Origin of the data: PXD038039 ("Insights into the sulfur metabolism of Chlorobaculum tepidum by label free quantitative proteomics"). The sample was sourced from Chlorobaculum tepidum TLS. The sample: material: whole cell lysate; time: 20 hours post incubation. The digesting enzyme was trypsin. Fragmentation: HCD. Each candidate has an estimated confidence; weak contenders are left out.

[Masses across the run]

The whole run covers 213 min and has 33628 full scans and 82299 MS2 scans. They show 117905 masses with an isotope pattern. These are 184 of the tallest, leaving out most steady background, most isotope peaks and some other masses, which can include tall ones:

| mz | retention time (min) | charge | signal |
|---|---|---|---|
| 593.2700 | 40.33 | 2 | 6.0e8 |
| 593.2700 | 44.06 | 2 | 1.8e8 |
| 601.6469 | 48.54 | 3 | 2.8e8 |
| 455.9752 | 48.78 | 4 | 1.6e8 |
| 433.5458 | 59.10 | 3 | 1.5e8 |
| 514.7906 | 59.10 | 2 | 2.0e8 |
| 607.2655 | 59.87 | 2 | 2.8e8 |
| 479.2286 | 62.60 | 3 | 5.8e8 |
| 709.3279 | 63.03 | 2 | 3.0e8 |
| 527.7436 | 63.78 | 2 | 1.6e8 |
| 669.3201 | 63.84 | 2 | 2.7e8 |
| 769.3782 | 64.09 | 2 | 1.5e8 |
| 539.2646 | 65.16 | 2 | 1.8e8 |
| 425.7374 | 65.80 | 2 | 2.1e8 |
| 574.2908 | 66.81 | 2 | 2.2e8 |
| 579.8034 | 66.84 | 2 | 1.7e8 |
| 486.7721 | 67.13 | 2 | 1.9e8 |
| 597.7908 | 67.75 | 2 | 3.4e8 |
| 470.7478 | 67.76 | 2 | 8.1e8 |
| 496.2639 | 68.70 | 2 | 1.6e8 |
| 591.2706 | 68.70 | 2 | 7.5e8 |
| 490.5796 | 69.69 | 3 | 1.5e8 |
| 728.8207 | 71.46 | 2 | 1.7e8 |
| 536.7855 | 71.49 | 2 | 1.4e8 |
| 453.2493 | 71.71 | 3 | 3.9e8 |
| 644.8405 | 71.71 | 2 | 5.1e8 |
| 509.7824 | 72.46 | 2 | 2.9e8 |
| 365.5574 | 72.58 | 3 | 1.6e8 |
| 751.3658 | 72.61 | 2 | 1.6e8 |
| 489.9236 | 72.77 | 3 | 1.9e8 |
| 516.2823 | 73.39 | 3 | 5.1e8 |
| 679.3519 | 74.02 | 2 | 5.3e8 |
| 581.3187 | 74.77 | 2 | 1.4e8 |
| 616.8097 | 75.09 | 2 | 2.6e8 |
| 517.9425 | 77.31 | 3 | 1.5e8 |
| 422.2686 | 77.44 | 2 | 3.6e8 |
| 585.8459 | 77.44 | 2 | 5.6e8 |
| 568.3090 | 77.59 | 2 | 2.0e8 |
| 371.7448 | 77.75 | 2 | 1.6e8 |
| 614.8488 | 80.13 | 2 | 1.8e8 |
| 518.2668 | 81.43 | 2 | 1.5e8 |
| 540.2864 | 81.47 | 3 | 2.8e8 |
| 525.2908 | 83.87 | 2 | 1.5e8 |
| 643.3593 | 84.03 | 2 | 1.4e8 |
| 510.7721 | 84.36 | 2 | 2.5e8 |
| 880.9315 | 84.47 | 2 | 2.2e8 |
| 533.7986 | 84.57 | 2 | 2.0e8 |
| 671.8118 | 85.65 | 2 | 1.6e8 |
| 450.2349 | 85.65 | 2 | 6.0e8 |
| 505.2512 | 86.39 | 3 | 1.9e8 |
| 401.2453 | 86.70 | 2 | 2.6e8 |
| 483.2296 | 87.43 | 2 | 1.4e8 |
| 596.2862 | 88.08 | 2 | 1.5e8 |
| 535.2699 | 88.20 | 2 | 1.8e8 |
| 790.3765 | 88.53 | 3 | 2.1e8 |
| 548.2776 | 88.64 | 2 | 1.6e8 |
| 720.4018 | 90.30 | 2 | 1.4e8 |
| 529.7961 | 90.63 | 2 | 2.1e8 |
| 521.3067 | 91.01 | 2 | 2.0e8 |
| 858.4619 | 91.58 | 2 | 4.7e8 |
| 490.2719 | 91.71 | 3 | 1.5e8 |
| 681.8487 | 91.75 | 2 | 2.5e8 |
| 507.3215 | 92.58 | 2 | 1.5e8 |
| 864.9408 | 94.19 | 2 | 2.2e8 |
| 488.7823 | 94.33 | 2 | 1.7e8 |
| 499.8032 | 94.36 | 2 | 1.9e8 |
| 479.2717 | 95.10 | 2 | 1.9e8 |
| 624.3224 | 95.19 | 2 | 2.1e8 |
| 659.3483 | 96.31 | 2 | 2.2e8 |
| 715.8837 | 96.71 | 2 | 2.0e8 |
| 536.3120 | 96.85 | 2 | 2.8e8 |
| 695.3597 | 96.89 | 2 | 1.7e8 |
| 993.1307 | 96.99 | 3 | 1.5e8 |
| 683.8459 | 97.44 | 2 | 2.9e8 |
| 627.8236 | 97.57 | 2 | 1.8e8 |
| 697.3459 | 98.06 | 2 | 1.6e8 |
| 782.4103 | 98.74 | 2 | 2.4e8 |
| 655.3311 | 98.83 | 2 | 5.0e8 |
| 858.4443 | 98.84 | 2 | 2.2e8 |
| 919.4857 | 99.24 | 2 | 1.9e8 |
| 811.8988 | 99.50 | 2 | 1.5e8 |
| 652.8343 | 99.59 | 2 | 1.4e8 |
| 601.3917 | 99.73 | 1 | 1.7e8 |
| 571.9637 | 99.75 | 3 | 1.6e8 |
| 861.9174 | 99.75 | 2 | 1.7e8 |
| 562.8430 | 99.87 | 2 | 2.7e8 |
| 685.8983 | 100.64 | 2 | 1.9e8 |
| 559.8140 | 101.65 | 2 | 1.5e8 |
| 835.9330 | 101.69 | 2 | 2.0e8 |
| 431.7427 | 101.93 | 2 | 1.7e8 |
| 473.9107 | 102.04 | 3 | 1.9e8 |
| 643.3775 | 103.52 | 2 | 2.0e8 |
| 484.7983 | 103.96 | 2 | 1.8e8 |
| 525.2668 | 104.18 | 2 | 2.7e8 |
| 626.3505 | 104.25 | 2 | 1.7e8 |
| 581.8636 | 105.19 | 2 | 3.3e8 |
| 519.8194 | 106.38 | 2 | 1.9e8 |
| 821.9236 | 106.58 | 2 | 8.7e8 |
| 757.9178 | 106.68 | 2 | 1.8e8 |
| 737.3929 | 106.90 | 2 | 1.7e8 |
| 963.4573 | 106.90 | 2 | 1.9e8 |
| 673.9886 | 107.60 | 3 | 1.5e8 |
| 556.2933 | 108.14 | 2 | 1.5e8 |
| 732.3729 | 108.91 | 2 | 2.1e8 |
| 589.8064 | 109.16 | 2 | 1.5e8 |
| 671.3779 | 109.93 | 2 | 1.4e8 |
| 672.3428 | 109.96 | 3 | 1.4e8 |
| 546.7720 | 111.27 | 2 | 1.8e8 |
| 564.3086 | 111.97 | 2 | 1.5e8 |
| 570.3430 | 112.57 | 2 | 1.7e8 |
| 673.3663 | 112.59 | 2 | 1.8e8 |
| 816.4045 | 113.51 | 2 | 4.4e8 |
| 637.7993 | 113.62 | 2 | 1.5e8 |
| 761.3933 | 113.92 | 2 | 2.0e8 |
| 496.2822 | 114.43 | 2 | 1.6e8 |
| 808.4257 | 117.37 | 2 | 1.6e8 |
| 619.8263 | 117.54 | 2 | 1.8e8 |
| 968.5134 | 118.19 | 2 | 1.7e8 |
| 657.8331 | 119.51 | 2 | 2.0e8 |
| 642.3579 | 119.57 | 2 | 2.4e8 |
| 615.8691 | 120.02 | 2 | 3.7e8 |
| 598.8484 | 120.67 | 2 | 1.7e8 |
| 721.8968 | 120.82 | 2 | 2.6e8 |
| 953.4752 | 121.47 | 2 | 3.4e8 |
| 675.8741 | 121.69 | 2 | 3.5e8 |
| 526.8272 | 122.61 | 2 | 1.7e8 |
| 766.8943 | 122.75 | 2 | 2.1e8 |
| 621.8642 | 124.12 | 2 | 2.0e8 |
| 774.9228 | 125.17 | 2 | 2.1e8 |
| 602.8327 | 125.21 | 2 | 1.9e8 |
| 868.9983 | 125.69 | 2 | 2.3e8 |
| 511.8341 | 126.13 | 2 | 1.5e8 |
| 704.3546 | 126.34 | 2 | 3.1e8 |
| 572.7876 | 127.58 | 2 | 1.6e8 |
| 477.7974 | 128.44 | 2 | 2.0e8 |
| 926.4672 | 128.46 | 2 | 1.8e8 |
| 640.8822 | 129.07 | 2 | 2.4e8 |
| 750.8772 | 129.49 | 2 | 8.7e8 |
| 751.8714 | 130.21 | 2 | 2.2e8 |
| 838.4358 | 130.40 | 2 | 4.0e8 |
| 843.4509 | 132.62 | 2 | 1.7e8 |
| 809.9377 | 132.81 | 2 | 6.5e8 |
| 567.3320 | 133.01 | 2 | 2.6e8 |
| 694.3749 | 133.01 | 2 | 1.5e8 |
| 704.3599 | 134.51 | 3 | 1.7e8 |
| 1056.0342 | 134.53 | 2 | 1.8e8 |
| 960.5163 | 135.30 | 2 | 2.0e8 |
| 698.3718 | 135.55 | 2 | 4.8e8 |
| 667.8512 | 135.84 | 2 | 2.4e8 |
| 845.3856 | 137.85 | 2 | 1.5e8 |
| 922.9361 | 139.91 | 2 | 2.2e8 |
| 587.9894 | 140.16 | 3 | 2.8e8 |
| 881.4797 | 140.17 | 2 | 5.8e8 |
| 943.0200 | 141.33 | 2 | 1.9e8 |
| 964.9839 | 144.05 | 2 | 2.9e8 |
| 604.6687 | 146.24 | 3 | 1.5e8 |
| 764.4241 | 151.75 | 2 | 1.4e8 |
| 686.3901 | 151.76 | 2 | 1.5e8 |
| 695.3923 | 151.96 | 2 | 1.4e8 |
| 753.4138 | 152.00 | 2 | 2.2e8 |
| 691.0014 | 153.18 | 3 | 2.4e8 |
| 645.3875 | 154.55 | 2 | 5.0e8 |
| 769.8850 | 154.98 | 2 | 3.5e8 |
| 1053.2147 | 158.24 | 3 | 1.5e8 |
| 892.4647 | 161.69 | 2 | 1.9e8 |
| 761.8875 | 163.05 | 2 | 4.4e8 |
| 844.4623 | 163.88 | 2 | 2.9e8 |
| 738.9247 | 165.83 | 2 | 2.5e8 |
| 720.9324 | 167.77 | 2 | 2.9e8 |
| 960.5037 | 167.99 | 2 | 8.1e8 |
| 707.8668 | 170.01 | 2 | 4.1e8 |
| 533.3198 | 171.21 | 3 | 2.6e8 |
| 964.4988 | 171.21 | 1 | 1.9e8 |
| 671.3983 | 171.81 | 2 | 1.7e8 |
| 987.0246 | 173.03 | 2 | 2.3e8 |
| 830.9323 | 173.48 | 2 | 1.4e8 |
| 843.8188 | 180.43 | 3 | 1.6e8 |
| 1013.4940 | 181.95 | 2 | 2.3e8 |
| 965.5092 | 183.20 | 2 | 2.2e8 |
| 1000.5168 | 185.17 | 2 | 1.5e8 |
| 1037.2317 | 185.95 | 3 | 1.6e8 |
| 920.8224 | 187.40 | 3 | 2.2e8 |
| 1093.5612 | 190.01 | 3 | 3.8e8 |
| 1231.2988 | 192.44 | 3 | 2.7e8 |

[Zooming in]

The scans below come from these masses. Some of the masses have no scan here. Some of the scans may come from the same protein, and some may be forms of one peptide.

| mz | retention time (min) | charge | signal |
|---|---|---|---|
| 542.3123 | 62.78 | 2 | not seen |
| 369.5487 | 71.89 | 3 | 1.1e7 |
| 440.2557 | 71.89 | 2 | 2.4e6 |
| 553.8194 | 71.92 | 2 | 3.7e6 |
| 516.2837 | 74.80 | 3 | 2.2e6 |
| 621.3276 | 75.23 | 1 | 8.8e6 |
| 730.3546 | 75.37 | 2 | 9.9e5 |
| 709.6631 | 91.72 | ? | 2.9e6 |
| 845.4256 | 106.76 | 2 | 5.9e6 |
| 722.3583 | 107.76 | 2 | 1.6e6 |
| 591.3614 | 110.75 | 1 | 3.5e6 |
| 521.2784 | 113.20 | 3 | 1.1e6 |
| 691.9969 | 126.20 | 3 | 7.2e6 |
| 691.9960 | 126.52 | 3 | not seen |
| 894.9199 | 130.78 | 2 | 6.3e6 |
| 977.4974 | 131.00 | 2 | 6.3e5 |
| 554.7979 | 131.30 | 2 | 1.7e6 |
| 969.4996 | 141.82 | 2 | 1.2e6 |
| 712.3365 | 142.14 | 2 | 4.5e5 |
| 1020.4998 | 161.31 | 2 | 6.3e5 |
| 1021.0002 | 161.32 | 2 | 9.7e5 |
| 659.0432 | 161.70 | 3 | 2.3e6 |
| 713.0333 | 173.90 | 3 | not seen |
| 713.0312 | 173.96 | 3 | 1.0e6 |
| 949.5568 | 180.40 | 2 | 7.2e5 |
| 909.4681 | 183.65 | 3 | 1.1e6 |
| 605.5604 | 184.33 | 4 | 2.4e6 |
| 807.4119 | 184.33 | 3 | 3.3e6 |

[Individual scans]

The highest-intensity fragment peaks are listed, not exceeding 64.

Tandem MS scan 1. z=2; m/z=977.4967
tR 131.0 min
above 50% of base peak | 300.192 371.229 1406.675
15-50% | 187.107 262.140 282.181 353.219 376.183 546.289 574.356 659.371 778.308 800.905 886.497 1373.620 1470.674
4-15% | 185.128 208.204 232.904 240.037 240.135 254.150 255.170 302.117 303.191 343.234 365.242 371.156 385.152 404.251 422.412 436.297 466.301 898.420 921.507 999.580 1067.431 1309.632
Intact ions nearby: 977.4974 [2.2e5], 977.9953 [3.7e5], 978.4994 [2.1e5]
Explained peaks: y4 = 404.251, y6 +VA = 574.356, y13 = 1373.620, y14 +P = 1470.674, b2 +SV = 187.107, b3 +L = 300.192, b4 +A = 371.229, y9-CH4SO = 921.507, y13-CH4SO = 1309.632, y14-CH4SO = 1406.675, b3-H2O = 282.181, b4-H2O = 353.219, b5-H2O = 466.301, a4 = 343.234, internal LA = 185.128, internal PSGE = 371.156
Proposed sequence: SVLALPSGEDTYM[Oxidation]VAGSLK (confidence 90%)
Source protein: Pyridoxal phosphate biosynthetic protein PdxA (pdxA, Q8KEU1)
Likely interfering peptide: ASM[Oxidation]PGM[Oxidation]MDTILNLGLNDK, charge 2, m/z 976.96; its peaks: y2 = 262.140, y3 = 376.183, y5 = 546.289, y6 = 659.371, y8 = 886.497, y9 = 999.580

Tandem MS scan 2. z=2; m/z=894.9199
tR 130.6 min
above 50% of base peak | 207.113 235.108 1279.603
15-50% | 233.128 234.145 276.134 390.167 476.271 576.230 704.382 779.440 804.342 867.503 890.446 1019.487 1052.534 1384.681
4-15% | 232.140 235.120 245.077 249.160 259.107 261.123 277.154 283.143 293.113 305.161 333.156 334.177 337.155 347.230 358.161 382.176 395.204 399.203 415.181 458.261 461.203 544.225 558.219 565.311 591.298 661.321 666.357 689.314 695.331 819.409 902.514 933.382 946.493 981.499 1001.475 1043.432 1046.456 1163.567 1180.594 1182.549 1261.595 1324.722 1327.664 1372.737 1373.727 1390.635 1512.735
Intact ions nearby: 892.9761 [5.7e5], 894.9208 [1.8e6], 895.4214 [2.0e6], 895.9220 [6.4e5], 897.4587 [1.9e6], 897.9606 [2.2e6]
Explained peaks: y2 +SK = 234.145, y3 +L = 347.230, y4 +E = 476.271, y5 +D = 591.298, y6 +L = 704.382, y7 +D = 819.409, y8 +A = 890.446, y9 +E = 1019.487, y10 +Y = 1182.549, y11 +P = 1279.603, b2 +AY = 235.108, b3 +F = 382.176, y4-H2O = 458.261, y9-H2O = 1001.475, y11-H2O = 1261.595, y12-NH3 = 1390.635, y12-H2O++ = 695.331, a2 = 207.113, internal PY-CO = 233.128, internal DE = 245.077, internal PY = 261.123, internal FQ = 276.134, internal YE = 293.113, internal LDE = 358.161, internal PYE = 390.167, internal ADLD = 415.181, internal PYEA = 461.203, internal PYEAD = 576.230, internal PYEADL = 689.314
Proposed sequence: AYFQPYEADLDELSK (confidence 99%)
Source protein: Histidine--tRNA ligase (hisS, Q8KFT6)
Likely interfering peptide: LYGAGFQASDITGIYGR, charge 2, m/z 894.95; its peaks: y2 = 232.140, b2 = 277.154, b3 = 334.177, y3 = 395.204, y5 = 565.311, y6 = 666.357, y7 = 779.440, y9 = 981.499, y10 = 1052.534, y11 = 1180.594, y12 = 1327.664, y13 = 1384.681, y15 = 1512.735

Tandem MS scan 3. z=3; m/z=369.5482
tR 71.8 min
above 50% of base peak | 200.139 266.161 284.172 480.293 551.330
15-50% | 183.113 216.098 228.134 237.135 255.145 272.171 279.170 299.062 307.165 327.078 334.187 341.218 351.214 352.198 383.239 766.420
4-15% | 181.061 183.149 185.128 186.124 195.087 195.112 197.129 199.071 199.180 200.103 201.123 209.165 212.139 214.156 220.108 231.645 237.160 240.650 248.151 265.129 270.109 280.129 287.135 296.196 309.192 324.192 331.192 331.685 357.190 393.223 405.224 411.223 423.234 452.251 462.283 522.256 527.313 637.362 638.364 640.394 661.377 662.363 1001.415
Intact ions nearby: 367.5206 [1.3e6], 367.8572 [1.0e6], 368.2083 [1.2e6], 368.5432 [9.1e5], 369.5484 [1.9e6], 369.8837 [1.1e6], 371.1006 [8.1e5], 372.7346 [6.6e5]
Explained peaks: y2 +HK = 284.172, y3 +V = 383.239, y4 +P = 480.293, y4++ = 240.650, y5 +A = 551.330, y7 +SQ = 766.420, b2 +NL = 228.134, b3 +L = 341.218, y2-H2O = 266.161, y4-H2O = 462.283, y6-NH3 = 662.363, y6-NH3++ = 331.685, b3-NH3 = 324.192, b4-NH3 = 411.223, a2 = 200.139, internal SQA = 287.135, internal PVH = 334.187, internal APVH = 405.224
Proposed sequence: NLLSQAPVHK (confidence 99%)
Source protein: Histidine--tRNA ligase (hisS, Q8KFT6)

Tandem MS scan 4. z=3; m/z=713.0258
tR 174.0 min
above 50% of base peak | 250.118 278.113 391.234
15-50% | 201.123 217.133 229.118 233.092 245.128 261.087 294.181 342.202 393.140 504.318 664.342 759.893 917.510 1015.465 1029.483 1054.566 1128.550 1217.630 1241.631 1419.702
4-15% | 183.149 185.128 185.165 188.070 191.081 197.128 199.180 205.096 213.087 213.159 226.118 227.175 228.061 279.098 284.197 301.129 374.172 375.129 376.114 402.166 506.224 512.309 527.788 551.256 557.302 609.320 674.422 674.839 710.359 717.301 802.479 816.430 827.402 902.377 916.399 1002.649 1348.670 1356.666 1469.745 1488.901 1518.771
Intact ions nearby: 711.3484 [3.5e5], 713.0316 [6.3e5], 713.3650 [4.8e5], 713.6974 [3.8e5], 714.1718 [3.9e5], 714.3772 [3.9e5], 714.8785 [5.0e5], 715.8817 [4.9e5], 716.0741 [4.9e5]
Explained peaks: y2 +FK = 294.181, y3 +P = 391.234, y4 +L = 504.318, y6 +GL = 674.422, y7 +Q = 802.479, y8 +D = 917.510, y9 +H = 1054.566, y9++ = 527.788, y10 +Y = 1217.630, y10++ = 609.320, y11 +M = 1348.670, y11++ = 674.839, y12 +A = 1419.702, y12++ = 710.359, y13 +V = 1518.771, y13++ = 759.893, y14++ +I = 816.430, b2 +NY = 278.113, b3 +D = 393.140, b4 +L = 506.224, b2-NH3 = 261.087, b3-H2O = 375.129, b3-NH3 = 376.114, a2 = 250.118, internal IV-CO = 185.165, internal LI-CO = 199.180, internal DL-CO = 201.123, internal IV = 213.159, internal PF-CO = 217.133, internal LI = 227.175, internal DL = 229.118, internal PF = 245.128, internal YD = 279.098, internal IVA = 284.197, internal YH = 301.129, internal DLI = 342.202
Proposed sequence: NYDLIVAMYHDQGLLPFK (confidence 90%)
Source protein: Pyridoxal phosphate biosynthetic protein PdxA (pdxA, Q8KEU1)

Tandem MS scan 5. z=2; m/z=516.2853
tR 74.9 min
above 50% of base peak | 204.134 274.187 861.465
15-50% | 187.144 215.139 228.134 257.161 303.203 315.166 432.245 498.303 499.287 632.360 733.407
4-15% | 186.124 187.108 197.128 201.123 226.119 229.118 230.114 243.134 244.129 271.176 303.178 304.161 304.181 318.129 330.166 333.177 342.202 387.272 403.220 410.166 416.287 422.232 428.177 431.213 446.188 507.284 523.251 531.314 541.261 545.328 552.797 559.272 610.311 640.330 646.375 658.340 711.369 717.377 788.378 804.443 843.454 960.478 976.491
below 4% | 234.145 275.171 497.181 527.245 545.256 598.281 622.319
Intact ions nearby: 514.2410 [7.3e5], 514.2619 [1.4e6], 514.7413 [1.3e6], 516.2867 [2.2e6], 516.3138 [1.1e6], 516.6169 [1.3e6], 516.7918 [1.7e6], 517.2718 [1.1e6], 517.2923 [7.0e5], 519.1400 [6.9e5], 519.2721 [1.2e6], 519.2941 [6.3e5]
Explained peaks: y2 +GK = 204.134, y3 +V = 303.203, y4 +I = 416.287, y5 +D = 531.314, y6 +T = 632.360, y7 +T = 733.407, y8 +A = 804.443, y9 +G = 861.465, b3 +GIG = 228.134, y2-H2O = 186.124, y2-NH3 = 187.108, y9-H2O = 843.454, y9-H2O++ = 422.232, b7-H2O = 598.281, b8-H2O = 711.369, precursor-H2O++ = 507.284, internal GAT = 230.114, internal TTD = 318.129, internal TDI = 330.166, internal TTDI = 431.213
Proposed sequence: GIGATTDIVGK (confidence 90%)
Source protein: Histidine--tRNA ligase (hisS, Q8KFT6)

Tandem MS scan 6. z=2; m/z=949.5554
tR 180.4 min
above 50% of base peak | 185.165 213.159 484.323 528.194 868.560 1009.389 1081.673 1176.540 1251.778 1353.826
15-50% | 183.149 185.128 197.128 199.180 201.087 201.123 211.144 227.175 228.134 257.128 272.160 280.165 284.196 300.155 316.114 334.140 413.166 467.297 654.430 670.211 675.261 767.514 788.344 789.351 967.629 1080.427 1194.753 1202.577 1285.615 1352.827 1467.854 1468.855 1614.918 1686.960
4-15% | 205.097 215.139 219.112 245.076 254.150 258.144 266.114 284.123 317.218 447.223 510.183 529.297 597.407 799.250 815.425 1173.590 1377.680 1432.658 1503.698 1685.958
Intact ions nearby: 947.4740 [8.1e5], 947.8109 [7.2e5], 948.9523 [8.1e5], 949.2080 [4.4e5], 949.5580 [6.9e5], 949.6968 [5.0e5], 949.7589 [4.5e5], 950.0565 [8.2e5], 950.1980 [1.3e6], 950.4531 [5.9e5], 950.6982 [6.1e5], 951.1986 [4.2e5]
Explained peaks: y4 = 484.323, y5 +L = 597.407, y6 +G = 654.430, y7 +L = 767.514, y8 +T = 868.560, y9 +V = 967.629, y10 +N = 1081.673, y11 +I = 1194.753, y12 +G = 1251.778, y13 +T = 1352.827, y14 +D = 1467.854, y15 +F = 1614.918, y16 +A = 1685.958, b2 +VL = 213.159, b3 +A = 284.196, y4-NH3 = 467.297, a2 = 185.165, internal LP-CO = 183.149, internal LA = 185.128, internal TL-H2O = 197.128, internal VT = 201.123, internal LP = 211.144, internal TL = 215.139, internal AF = 219.112, internal IN = 228.134, internal TGI-H2O = 254.150, internal TGI = 272.160, internal AFD = 334.140, internal LAFD = 447.223, y13 13C = 1353.826, y14 13C = 1468.855, y16 13C = 1686.960
Proposed sequence: VLAFDTGINVTLGLPIVR (confidence 99%)
Source protein: Pyridoxal phosphate biosynthetic protein PdxA (pdxA, Q8KEU1)

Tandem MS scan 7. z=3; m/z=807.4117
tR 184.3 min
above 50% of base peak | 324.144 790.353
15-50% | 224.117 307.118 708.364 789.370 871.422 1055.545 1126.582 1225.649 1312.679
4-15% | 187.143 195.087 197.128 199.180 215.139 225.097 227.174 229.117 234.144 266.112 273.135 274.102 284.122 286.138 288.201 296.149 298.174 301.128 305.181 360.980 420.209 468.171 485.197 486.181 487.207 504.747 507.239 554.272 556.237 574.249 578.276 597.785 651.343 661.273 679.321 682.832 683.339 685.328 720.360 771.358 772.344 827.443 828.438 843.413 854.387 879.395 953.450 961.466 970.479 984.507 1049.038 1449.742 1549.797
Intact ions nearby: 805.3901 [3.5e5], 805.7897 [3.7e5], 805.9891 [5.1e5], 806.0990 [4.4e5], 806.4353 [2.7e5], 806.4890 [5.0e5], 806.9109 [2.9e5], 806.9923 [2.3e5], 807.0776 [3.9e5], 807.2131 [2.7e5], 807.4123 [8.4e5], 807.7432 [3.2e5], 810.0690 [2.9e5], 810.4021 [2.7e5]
Explained peaks: y2 +IR = 288.201, y5 +FSE = 651.343, y6 +G = 708.364, y8 +LY = 984.507, y9 +A = 1055.545, y10 +A = 1126.582, y11 +V = 1225.649, y12 +S = 1312.679, y13 +H = 1449.742, b2 +WH = 324.144, b3 +Y = 487.207, b6 +VEG = 772.344, b8 +VV = 970.479, b9++ +H = 554.272, b10++ +S = 597.785, b12++ +VA = 682.832, a2 = 296.149, internal HS = 225.097, internal VE = 229.117, internal HY-CO = 273.135, internal VEG = 286.138, internal HY = 301.128, b12++ 13C = 683.339
Proposed sequence: WHYVEGVVHSVAALYGFSEIR picked at isotope +1 (confidence 99%)
Source protein: Histidine--tRNA ligase (hisS, Q8KFT6)

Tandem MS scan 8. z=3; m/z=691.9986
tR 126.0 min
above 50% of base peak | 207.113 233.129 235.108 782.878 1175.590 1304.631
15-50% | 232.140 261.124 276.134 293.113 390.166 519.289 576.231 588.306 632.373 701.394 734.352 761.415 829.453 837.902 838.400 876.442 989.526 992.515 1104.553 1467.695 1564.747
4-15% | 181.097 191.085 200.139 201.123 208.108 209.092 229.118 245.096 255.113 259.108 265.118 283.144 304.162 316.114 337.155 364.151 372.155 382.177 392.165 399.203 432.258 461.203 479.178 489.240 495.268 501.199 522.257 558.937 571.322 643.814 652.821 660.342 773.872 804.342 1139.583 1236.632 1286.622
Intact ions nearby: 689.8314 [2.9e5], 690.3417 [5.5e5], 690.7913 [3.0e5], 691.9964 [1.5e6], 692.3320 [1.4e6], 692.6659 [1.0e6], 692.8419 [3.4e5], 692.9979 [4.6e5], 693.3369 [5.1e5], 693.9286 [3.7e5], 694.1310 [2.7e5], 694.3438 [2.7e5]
Relative to scan 2, the neutral mass is about 285.15 Da heavier. Shared peaks include that scan's b2 and b3. Shifted by that mass: scan 2's y2 to 519.289 (y4 here), y3 to 632.373 (y5 here), y4 to 761.415 (y6 here), y5 to 876.442 (y7 here), y6 to 989.526 (y8 here).
Explained peaks: y2 +ER = 304.162, y3 +K = 432.258, y4 +S = 519.289, y5 +L = 632.373, y6 +E = 761.415, y7 +D = 876.442, y8 +L = 989.526, y8++ = 495.268, y9 +D = 1104.553, y10 +A = 1175.590, y11 +E = 1304.631, y11++ = 652.821, y12 +Y = 1467.695, y12++ = 734.352, y13 +P = 1564.747, y13++ = 782.878, b2 +AY = 235.108, b3 +F = 382.177, y11-H2O = 1286.622, y11-H2O++ = 643.814, y13-H2O++ = 773.872, y14-H2O++ = 837.902, y14-NH3++ = 838.400, a2 = 207.113, internal LS = 201.123, internal DL = 229.118, internal PY-CO = 233.129, internal PY = 261.124, internal YE-CO = 265.118, internal FQ = 276.134, internal YE = 293.113, internal EAD = 316.114, internal YEA = 364.151, internal PYE-H2O = 372.155, internal PYE = 390.166, internal PYEA = 461.203, internal YEAD = 479.178, internal PYEAD = 576.231
Proposed sequence: AYFQPYEADLDELSKER (confidence 99%)
Source protein: Histidine--tRNA ligase (hisS, Q8KFT6)

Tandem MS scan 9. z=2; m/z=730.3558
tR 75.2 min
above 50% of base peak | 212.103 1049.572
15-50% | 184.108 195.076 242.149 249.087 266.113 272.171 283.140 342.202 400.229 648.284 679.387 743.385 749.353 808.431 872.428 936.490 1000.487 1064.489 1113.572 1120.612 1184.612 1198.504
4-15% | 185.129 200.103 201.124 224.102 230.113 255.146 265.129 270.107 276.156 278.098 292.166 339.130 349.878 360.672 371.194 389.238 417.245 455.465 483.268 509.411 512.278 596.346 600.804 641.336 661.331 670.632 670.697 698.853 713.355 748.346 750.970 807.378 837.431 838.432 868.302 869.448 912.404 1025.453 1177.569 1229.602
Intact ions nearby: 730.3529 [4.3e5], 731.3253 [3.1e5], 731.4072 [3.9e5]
Explained peaks: y2 +PR = 272.171, y4 +GA = 400.229, y7 +M[Oxidation]IM[Oxidation] = 807.378, y9 +QE = 1064.489, y10 +L = 1177.569, b2 +NP = 212.103, b3 +A = 283.140, y5-CH4SO = 483.268, y6-CH4SO = 596.346, y7-CH4SO = 743.385, y8-CH4SO = 872.428, y9-CH4SO = 1000.487, y10-CH4SO = 1113.572, y11-CH4SO = 1184.612, b2-NH3 = 195.076, b3-H2O = 265.129, b3-NH3 = 266.113, a2 = 184.108, a3 = 255.146, internal LQE = 371.194
Proposed sequence: NPALQEM[Oxidation]IM[Oxidation]GAPR (confidence 99%)
Source protein: Histidine--tRNA ligase (hisS, Q8KFT6)

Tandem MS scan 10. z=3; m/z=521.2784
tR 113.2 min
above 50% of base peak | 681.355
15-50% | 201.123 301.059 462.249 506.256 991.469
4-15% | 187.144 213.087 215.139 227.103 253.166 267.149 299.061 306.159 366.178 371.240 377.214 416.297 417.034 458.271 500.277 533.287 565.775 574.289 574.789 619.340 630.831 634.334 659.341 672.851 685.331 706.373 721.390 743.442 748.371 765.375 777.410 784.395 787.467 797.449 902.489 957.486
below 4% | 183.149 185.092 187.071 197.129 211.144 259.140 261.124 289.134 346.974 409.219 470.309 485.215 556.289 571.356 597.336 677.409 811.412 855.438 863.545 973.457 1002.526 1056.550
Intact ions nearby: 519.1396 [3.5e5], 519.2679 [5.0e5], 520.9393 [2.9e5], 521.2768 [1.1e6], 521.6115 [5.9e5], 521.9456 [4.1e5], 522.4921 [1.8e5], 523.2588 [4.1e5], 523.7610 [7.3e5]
Explained peaks: y2 +MR = 306.159, y4 +GV = 462.249, y5 +A = 533.287, y5++ = 267.149, y6 +T = 634.334, y7 +M = 765.375, y9 +PE = 991.469, y10++ +R = 574.289, y11++ +L = 630.831, y12++ +T = 681.355, b2 +SL = 201.123, b5 +TLR = 571.356, b7 +PE = 797.449, y2-NH3 = 289.134, y9-H2O = 973.457, y10-NH3++ = 565.775, internal LT-CO = 187.144, internal LT-H2O = 197.129, internal LT = 215.139, internal PE = 227.103, internal TLR = 371.240, y10++ 13C = 574.789
Proposed sequence: SLTLRPEMTAGVMR (confidence 99%)
Source protein: Histidine--tRNA ligase (hisS, Q8KFT6)
Likely interfering peptide: SLAHFEVASLETTR, charge 3, m/z 520.94; its peaks: y3 = 377.214, b4 = 409.219, y4 = 506.256, b5 = 556.289, y5 = 619.340, b6 = 685.331, y6 = 706.373, y7 = 777.410, b7 = 784.395, b8 = 855.438

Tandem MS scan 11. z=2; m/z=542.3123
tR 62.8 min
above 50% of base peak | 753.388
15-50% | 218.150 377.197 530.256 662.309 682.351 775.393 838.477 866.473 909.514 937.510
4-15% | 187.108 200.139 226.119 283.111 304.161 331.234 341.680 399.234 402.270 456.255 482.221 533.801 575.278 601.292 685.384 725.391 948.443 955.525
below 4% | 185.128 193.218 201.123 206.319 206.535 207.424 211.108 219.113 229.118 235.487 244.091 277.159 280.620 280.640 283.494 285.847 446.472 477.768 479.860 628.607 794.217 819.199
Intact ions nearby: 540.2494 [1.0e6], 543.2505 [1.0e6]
Explained peaks: y2 +AK = 218.150, y3 +I = 331.234, y4 +A = 402.270, y7 +GPE = 685.384, b3 +RIE = 399.234, b4 +G = 456.255, b5++ +P = 277.159, b6 +E = 682.351, b6++ = 341.680, b7 +A = 753.388, b7++ = 377.197, b8 +I = 866.473, b9 +A = 937.510, y2-H2O = 200.139, y2-NH3 = 201.123, a7 = 725.391, a8 = 838.477, a9 = 909.514, precursor-NH3++ = 533.801, internal AI = 185.128
Proposed sequence: RIEGPEAIAK (confidence 99%)
Source protein: Pyridoxal phosphate biosynthetic protein PdxA (pdxA, Q8KEU1)

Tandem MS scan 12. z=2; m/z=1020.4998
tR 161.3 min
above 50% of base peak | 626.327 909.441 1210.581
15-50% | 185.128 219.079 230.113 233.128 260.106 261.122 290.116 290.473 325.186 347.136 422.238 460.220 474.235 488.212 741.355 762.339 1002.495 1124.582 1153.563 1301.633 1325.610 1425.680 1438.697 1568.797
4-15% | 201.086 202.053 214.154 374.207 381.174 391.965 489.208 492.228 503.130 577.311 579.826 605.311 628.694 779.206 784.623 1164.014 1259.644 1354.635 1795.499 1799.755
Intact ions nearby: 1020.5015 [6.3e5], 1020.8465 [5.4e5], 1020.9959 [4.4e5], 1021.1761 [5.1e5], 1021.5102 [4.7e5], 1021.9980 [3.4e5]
Explained peaks: y4 = 422.238, y6 +GF = 626.327, y7 +D = 741.355, y9 +PA = 909.441, y11 +PF = 1153.563, y12 +G = 1210.581, y13 +D = 1325.610, y14 +I = 1438.697, b2 +LA = 185.128, b5 +ASM = 474.235, b4-H2O = 325.186, internal AAS = 230.113, internal ASM = 290.116, internal SMQ = 347.136, internal SMQI = 460.220, internal MQID = 488.212
Proposed sequence: LAASMQIDGPFPADGFFGAK (confidence 99%)
Source protein: Pyridoxal phosphate biosynthetic protein PdxA (pdxA, Q8KEU1)

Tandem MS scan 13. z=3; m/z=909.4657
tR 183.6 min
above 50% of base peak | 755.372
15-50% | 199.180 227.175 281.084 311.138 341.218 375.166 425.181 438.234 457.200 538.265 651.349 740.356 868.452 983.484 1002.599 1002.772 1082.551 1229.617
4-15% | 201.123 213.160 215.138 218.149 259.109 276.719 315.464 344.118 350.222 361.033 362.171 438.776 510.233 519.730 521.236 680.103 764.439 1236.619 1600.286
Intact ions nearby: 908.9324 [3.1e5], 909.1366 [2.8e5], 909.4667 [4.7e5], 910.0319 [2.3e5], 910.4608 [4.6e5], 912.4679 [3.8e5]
Explained peaks: y2 +AK = 218.149, y4 +GY = 438.234, y7 +PGY = 755.372, y8 +L = 868.452, y9 +D = 983.484, y10 +V = 1082.551, y11 +F = 1229.617, b2 +LI = 227.175, b3 +N = 341.218, b5 +YF = 651.349, b6 +I = 764.439, y2-NH3 = 201.123, a2 = 199.180, internal YF = 311.138, internal FVD = 362.171, internal PGYG = 375.166, internal NYF = 425.181, internal INYF = 538.265
Proposed sequence: LINYFIINDN[Deamidated]LYFVDLPGYGYAK (confidence 30%); LINYFIINDNLYFVDLPGYGYAK picked at isotope +1 (confidence 30%); LINYFIIN[Deamidated]DNLYFVDLPGYGYAK (confidence 25%)
The extra dalton could be deamidation or an isotope peak.
Source protein: Probable GTP-binding protein EngB (engB, Q8KAK5)

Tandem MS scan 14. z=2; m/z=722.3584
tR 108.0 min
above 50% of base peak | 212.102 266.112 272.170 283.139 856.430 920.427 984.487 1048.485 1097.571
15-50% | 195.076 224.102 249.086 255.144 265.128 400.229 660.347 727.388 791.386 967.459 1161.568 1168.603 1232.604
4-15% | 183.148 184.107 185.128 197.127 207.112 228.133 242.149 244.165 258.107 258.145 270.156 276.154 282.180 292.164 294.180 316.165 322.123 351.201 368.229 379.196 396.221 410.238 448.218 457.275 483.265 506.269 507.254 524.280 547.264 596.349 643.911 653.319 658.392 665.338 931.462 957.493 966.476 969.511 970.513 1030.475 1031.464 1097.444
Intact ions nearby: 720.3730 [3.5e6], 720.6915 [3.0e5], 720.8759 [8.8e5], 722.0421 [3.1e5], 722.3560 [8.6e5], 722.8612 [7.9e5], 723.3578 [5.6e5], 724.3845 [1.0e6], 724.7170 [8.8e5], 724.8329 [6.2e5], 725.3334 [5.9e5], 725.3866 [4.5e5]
Against scan 9, this peptide measures about 15.99 Da lighter. Shared peaks include scan 9's b2, b3, y2 and y4. Shifted by that mass: scan 9's y7 to 791.386, y9 to 1048.485, y10 to 1161.568.
Explained peaks: y2 +PR = 272.170, y4 +GA = 400.229, y5 +M[Oxidation] = 547.264, y6 +I = 660.347, y7 +M = 791.386, y8 +E = 920.427, y9 +Q = 1048.485, y10 +L = 1161.568, y11 +A = 1232.604, y12++ +P = 665.338, b2 +NP = 212.102, b3 +A = 283.139, b4 +L = 396.221, b5 +Q = 524.280, b6 +E = 653.319, y5-CH4SO = 483.265, y6-CH4SO = 596.349, y7-CH4SO = 727.388, y8-CH4SO = 856.430, y9-CH4SO = 984.487, y9-H2O = 1030.475, y9-NH3 = 1031.464, y10-CH4SO = 1097.571, y11-CH4SO = 1168.603, b2-NH3 = 195.076, b3-H2O = 265.128, b3-NH3 = 266.112, b4-NH3 = 379.196, b5-H2O = 506.269, b5-NH3 = 507.254, a2 = 184.107, a3 = 255.144, a4 = 368.229, internal AL = 185.128, internal LQ = 242.149, internal QE = 258.107, internal PAL = 282.180, internal PALQ = 410.238
Proposed sequence: NPALQEMIM[Oxidation]GAPR (confidence 99%)
Source protein: Histidine--tRNA ligase (hisS, Q8KFT6)

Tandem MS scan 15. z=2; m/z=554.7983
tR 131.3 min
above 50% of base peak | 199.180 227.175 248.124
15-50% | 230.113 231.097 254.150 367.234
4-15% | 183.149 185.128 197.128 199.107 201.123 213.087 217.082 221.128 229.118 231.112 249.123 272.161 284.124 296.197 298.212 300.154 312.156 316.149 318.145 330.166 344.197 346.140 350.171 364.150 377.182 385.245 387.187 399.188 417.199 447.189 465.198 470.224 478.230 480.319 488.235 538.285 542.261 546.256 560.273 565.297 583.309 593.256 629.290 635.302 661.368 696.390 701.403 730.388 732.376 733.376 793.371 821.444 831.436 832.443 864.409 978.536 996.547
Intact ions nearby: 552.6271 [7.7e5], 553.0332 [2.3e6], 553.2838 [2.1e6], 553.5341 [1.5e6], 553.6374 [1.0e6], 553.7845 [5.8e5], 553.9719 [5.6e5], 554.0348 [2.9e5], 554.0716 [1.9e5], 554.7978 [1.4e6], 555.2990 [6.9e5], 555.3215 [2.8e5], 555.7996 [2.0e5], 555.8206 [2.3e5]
Explained peaks: y2 +TQ = 248.124, b2 +LL = 227.175, b3 +A = 298.212, b4 +S = 385.245, y2-H2O = 230.113, y2-NH3 = 231.097, y3-H2O = 377.182, y4-H2O = 478.230, y5-H2O = 593.256, y7-H2O = 793.371, y8-H2O = 864.409, b4-H2O = 367.234, b5-H2O = 480.319, b7-H2O = 696.390, a2 = 199.180, internal LA = 185.128, internal SI = 201.123, internal DT = 217.082, internal TF-CO = 221.128, internal ID = 229.118, internal TF-H2O = 231.112, internal TF = 249.123, internal LAS-H2O = 254.150, internal LAS = 272.161, internal IDT-H2O = 312.156, internal SID = 316.149, internal IDT = 330.166, internal DTF-H2O = 346.140, internal TFT = 350.171, internal DTF = 364.150, internal ASID = 387.187, internal SIDT = 417.199, internal DTFT = 465.198
Proposed sequence: LLASIDTFTQ (confidence 90%)
Source protein: Probable GTP-binding protein EngB (engB, Q8KAK5)

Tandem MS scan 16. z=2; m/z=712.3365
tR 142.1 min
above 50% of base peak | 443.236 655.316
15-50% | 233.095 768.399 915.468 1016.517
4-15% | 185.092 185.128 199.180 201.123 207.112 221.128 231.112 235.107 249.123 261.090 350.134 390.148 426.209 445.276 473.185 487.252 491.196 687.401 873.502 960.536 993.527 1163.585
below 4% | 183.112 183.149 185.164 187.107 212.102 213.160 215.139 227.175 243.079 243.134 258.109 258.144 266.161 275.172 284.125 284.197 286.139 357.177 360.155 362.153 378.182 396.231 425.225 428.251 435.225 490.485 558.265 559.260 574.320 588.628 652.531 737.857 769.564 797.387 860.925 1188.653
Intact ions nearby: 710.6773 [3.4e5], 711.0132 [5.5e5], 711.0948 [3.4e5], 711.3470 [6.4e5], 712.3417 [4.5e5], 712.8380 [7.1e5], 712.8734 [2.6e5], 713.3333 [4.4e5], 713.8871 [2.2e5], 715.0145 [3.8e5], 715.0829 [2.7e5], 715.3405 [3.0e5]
Explained peaks: y4 = 443.236, y5 +D = 558.265, y6 +P = 655.316, y7 +L = 768.399, y8 +F = 915.468, y9 +T = 1016.517, y10 +F = 1163.585, b2 +EM = 261.090, y4-H2O = 425.225, y4-NH3 = 426.209, b2-H2O = 243.079, b3-H2O = 390.148, b4-H2O = 491.196, a2 = 233.095, internal PN = 212.102, internal FT-CO = 221.128, internal FT-H2O = 231.112, internal FT = 249.123
Proposed sequence: EMFTFLPDPNGR (confidence 99%)
Source protein: Histidine--tRNA ligase (hisS, Q8KFT6)
Likely interfering peptide: YADLSSVIEQAVK, charge 2, m/z 711.88; its peaks: b2 = 235.107, b3 = 350.134, y4 = 445.276, y5 = 574.320, y6 = 687.401, y8 = 873.502, y9 = 960.536, y11 = 1188.653

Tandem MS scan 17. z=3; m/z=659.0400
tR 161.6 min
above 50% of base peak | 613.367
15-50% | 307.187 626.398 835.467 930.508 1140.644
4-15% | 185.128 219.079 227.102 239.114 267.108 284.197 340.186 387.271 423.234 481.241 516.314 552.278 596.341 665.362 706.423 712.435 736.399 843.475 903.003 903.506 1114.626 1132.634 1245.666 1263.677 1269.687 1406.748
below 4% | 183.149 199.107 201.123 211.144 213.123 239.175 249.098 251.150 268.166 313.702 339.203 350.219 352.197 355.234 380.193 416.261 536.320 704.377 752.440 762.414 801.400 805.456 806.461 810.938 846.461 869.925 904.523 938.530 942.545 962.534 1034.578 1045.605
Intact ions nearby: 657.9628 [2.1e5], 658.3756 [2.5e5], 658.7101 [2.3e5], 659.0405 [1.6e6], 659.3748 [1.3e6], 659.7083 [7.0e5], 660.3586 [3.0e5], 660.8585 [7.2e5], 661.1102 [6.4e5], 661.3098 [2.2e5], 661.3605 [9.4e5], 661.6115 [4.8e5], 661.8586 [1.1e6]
Explained peaks: y3 +LVR = 387.271, y4 +E = 516.314, y5 +P = 613.367, y5++ = 307.187, y6 +V = 712.435, y7 +M = 843.475, y8 +S = 930.508, y10 +PL = 1140.644, y11 +E = 1269.687, y12 +H = 1406.748, y14++ +TI = 810.938, y15++ +A = 846.461, y16++ +L = 903.003, y17++ +A = 938.530, b3 +VAL = 284.197, b4 +A = 355.234, b7 +TIH = 706.423, b8 +E = 835.467, b10 +PL = 1045.605, b11 +S = 1132.634, b12 +M = 1263.677, y5-NH3 = 596.341, b11-H2O = 1114.626, b12-H2O = 1245.666, internal PL-CO = 183.149, internal AL = 185.128, internal EP-CO = 199.107, internal LS = 201.123, internal PL = 211.144, internal SM = 219.079, internal EP = 227.102, internal HE-CO = 239.114, internal HE-H2O = 249.098, internal IH = 251.150, internal HE = 267.108, internal EPL = 340.186, internal TIH = 352.197, internal IHE = 380.193, internal ATIH = 423.234, internal TIHE = 481.241, y16++ 13C = 903.506
Proposed sequence: VALATIHEPLSMVPELVR (confidence 99%)
Source protein: Pyridoxal phosphate biosynthetic protein PdxA (pdxA, Q8KEU1)
Likely interfering peptide: LVHINEVVQDSLPILQR, charge 3, m/z 658.38; its peaks: b3 = 350.219, y3 = 416.261, y5 = 626.398, b7 = 805.456, b8 = 904.523

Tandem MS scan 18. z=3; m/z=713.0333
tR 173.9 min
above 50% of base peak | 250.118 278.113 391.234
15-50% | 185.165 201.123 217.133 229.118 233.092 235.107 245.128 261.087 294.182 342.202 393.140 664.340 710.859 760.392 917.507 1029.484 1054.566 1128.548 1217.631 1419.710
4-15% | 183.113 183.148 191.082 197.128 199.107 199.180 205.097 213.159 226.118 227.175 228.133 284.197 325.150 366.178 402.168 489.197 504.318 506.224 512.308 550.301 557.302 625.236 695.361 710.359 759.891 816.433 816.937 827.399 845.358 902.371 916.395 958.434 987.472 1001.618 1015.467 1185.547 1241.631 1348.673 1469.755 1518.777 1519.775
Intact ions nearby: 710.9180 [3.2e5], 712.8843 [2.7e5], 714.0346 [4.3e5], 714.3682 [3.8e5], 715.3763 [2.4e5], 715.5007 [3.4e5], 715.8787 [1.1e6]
Same precursor as scan 4 and at about the same time. Recurring here: scan 4's y9, y10, y11, y12, y12++, y13, y13++ and y14++.
Explained peaks: y2 +FK = 294.182, y3 +P = 391.234, y4 +L = 504.318, y8 = 917.507, y9 +H = 1054.566, y10 +Y = 1217.631, y11 +M = 1348.673, y12 +A = 1419.710, y12++ = 710.359, y13 +V = 1518.777, y13++ = 759.891, y14++ +I = 816.433, b2 +NY = 278.113, b3 +D = 393.140, b4 +L = 506.224, b2-NH3 = 261.087, b4-NH3 = 489.197, b17-NH3++ = 987.472, a2 = 250.118, internal IV-CO = 185.165, internal LI-CO = 199.180, internal DL-CO = 201.123, internal IV = 213.159, internal PF-CO = 217.133, internal LI = 227.175, internal DL = 229.118, internal PF = 245.128, internal IVA = 284.197, internal DLI = 342.202, y12++ 13C = 710.859, y13++ 13C = 760.392, y14++ 13C = 816.937, y13 13C = 1519.775
Proposed sequence: NYDLIVAMYHDQGLLPFK (confidence 99%)
Source protein: Pyridoxal phosphate biosynthetic protein PdxA (pdxA, Q8KEU1)

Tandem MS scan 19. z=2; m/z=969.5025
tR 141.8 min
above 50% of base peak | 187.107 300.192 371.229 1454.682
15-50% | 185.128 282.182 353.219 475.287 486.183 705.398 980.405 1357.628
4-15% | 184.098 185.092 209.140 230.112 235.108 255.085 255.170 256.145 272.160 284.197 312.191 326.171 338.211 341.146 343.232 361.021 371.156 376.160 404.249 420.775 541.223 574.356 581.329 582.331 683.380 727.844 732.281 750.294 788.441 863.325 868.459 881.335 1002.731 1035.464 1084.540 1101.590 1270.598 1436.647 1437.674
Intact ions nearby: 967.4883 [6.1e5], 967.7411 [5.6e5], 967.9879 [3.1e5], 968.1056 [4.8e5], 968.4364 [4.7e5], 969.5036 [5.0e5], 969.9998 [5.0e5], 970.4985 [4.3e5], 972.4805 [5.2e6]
Against scan 1, the neutral mass is about 15.99 Da lighter. The peaks in common include scan 1's b2, b3, b4, y4 and y6. Moved by the same mass: that scan's y13 to 1357.628, y14 to 1454.682.
Explained peaks: y4 = 404.249, y5 +A = 475.287, y6 +V = 574.356, y7 +M = 705.398, y8 +Y = 868.459, y10 +DT = 1084.540, y12 +GE = 1270.598, y13 +S = 1357.628, y14 +P = 1454.682, y14++ = 727.844, b2 +SV = 187.107, b3 +L = 300.192, b4 +A = 371.229, b3-H2O = 282.182, b4-H2O = 353.219, a4 = 343.232, internal PS = 185.092, internal LA = 185.128, internal VLA = 284.197, internal PSGE = 371.156, internal PSGED = 486.183
Proposed sequence: SVLALPSGEDTYMVAGSLK (confidence 99%)
Source protein: Pyridoxal phosphate biosynthetic protein PdxA (pdxA, Q8KEU1)

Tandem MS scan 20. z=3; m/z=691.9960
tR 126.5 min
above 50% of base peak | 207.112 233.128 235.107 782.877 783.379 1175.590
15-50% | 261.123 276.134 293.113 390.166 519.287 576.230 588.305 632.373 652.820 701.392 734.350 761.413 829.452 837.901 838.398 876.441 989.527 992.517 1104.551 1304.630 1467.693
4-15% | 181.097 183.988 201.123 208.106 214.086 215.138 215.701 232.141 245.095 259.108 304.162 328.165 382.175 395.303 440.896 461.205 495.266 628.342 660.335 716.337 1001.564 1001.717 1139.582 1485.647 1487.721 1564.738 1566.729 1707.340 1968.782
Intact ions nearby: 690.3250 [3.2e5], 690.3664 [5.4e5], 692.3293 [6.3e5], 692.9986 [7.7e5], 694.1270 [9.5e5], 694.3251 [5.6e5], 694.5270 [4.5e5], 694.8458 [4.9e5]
Same precursor as scan 8. Shared peaks include that scan's y9, y10, y11, y11++, y12, y12++, y13 and y13++.
Explained peaks: y2 +ER = 304.162, y4 +SK = 519.287, y5 +L = 632.373, y6 +E = 761.413, y7 +D = 876.441, y8 +L = 989.527, y8++ = 495.266, y9 +D = 1104.551, y10 +A = 1175.590, y11 +E = 1304.630, y11++ = 652.820, y12 +Y = 1467.693, y12++ = 734.350, y13 +P = 1564.738, y13++ = 782.877, b2 +AY = 235.107, b3 +F = 382.175, y14-H2O++ = 837.901, y14-NH3++ = 838.398, a2 = 207.112, internal LS = 201.123, internal PY-CO = 233.128, internal PY = 261.123, internal FQ = 276.134, internal YE = 293.113, internal PYE = 390.166, internal PYEA = 461.205, internal PYEAD = 576.230, y13++ 13C = 783.379
Proposed sequence: AYFQPYEADLDELSKER (confidence 99%)
Source protein: Histidine--tRNA ligase (hisS, Q8KFT6)

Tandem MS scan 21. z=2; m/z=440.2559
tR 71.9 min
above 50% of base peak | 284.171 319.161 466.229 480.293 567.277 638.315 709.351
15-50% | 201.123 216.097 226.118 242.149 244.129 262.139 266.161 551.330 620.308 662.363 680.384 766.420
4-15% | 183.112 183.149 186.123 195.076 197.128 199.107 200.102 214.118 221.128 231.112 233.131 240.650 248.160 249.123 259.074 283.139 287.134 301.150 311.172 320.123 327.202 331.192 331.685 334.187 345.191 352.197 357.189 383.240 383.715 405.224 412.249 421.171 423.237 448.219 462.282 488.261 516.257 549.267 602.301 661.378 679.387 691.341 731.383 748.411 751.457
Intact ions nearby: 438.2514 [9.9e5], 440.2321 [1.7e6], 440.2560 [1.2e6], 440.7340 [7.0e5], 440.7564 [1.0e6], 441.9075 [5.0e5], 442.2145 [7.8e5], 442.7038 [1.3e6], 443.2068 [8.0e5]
Relative to scan 3, this peptide measures about 227.13 Da lighter. The two peak together, so the shorter may have broken off the longer in the ion source. The peaks in common include scan 3's y2, y3, y4, y4++, y5 and y7.
Explained peaks: y2 +HK = 284.171, y3 +V = 383.240, y4 +P = 480.293, y4++ = 240.650, y5 +A = 551.330, y6 +Q = 679.387, y7 +S = 766.420, y7++ = 383.715, b2 +LS = 201.123, y2-H2O = 266.161, y4-H2O = 462.282, y6-NH3 = 662.363, y6-NH3++ = 331.685, y7-H2O = 748.411, b2-H2O = 183.112, b3-H2O = 311.172, internal SQA = 287.134, internal PVH = 334.187, internal APVH = 405.224
Proposed sequence: LSQAPVHK (confidence 99%)
Source protein: Histidine--tRNA ligase (hisS, Q8KFT6)

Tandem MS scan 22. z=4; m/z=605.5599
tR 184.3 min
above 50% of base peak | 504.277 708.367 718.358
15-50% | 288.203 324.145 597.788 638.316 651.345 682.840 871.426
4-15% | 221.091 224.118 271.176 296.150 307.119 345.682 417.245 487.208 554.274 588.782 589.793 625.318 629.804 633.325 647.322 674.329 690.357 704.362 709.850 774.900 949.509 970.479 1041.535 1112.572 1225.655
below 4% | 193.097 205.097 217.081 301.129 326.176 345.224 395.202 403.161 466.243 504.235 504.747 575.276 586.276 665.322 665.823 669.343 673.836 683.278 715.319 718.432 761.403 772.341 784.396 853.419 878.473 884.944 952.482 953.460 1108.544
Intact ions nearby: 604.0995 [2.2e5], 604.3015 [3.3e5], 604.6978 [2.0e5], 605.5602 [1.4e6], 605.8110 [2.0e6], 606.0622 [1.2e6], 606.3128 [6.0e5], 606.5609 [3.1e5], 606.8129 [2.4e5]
Explained peaks: y2 +IR = 288.203, y3 +E = 417.245, y4 +S = 504.277, y5 +F = 651.345, y5++ = 326.176, y6 +G = 708.367, y11 = 1225.655, b2 +WH = 324.145, b3 +Y = 487.208, b4 +V = 586.276, b5 +E = 715.319, b6 +G = 772.341, b8 +VV = 970.479, b9++ +H = 554.274, b10++ +S = 597.788, b11++ +V = 647.322, b12++ +A = 682.840, b13++ +A = 718.358, b14++ +L = 774.900, b16++ +YG = 884.944, y2-NH3 = 271.176, y6-H2O = 690.357, y6-H2O++ = 345.682, y7-H2O = 853.419, b10-H2O++ = 588.782, b11-H2O++ = 638.316, b12-H2O++ = 673.836, a2 = 296.150, internal YG-CO = 193.097, internal GF = 205.097, internal SE = 217.081, internal YG = 221.091, internal HY = 301.129, internal HSVA = 395.202
Proposed sequence: WHYVEGVVHSVAALYGFSEIR (confidence 99%)
Source protein: Histidine--tRNA ligase (hisS, Q8KFT6)

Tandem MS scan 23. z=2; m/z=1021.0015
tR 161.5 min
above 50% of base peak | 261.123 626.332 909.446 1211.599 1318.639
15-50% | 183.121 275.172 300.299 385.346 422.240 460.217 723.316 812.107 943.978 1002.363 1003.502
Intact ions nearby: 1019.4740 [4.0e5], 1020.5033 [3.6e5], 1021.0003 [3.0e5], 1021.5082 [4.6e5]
Explained peaks: y3 +GAK = 275.172, y4 +F = 422.240, y6 +GF = 626.332, y9 +PAD = 909.446, b12-NH3 = 1211.599
Proposed sequence: LAASMQIDGPFPADGFFGAK picked at isotope +1 (confidence 60%)
Source protein: Pyridoxal phosphate biosynthetic protein PdxA (pdxA, Q8KEU1), if the peptide is right

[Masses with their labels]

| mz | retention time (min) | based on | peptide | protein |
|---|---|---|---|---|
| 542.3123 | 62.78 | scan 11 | RIEGPEAIAK | pdxA |
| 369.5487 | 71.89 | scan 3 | NLLSQAPVHK | hisS |
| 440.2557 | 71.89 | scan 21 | LSQAPVHK | hisS |
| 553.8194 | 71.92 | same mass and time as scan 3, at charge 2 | NLLSQAPVHK | hisS |
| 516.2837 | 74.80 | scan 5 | GIGATTDIVGK | hisS |
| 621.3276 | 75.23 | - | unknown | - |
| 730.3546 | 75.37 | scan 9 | NPALQEM[Oxidation]IM[Oxidation]GAPR | hisS |
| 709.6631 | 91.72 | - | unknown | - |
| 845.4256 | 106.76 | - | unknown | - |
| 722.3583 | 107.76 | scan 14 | NPALQEMIM[Oxidation]GAPR | hisS |
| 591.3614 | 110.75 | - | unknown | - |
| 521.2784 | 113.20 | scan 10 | SLTLRPEMTAGVMR | hisS |
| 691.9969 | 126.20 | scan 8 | AYFQPYEADLDELSKER | hisS |
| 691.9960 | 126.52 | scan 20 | AYFQPYEADLDELSKER | hisS |
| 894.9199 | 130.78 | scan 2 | AYFQPYEADLDELSK | hisS |
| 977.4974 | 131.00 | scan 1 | SVLALPSGEDTYM[Oxidation]VAGSLK | pdxA |
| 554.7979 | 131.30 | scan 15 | LLASIDTFTQ | engB |
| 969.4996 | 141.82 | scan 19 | SVLALPSGEDTYMVAGSLK | pdxA |
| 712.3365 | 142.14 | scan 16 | EMFTFLPDPNGR | hisS |
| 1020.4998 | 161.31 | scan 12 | LAASMQIDGPFPADGFFGAK | pdxA |
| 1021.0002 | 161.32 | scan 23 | LAASMQIDGPFPADGFFGAK picked at isotope +1 (uncertain) | pdxA, if the peptide is right |
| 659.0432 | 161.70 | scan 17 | VALATIHEPLSMVPELVR | pdxA |
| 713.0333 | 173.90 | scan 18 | NYDLIVAMYHDQGLLPFK | pdxA |
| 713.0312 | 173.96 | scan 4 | NYDLIVAMYHDQGLLPFK | pdxA |
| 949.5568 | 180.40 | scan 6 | VLAFDTGINVTLGLPIVR | pdxA |
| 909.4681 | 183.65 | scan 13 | LINYFIINDN[Deamidated]LYFVDLPGYGYAK (uncertain) | engB |
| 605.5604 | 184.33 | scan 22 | WHYVEGVVHSVAALYGFSEIR | hisS |
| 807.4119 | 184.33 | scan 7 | WHYVEGVVHSVAALYGFSEIR picked at isotope +1 | hisS |

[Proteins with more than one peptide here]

- Scans 1, 4, 6, 11, 12, 17, 18 and 19: 6 peptides of Pyridoxal phosphate biosynthetic protein PdxA (pdxA, Q8KEU1). These scans cover residues 21-39, 56-65, 162-179, 235-254 and 258-293 of its 334 residues. Scan 23 may belong here too.
- Scans 2, 3, 5, 7, 8, 9, 10, 14, 16, 20, 21 and 22: 9 peptides of Histidine--tRNA ligase (hisS, Q8KFT6). These scans cover residues 21-41, 54-90, 96-105, 183-199 and 212-224 of its 430 residues.
- Scans 13 and 15: 2 peptides of Probable GTP-binding protein EngB (engB, Q8KAK5). These scans cover residues 61-83 and 183-192 of its 192 residues.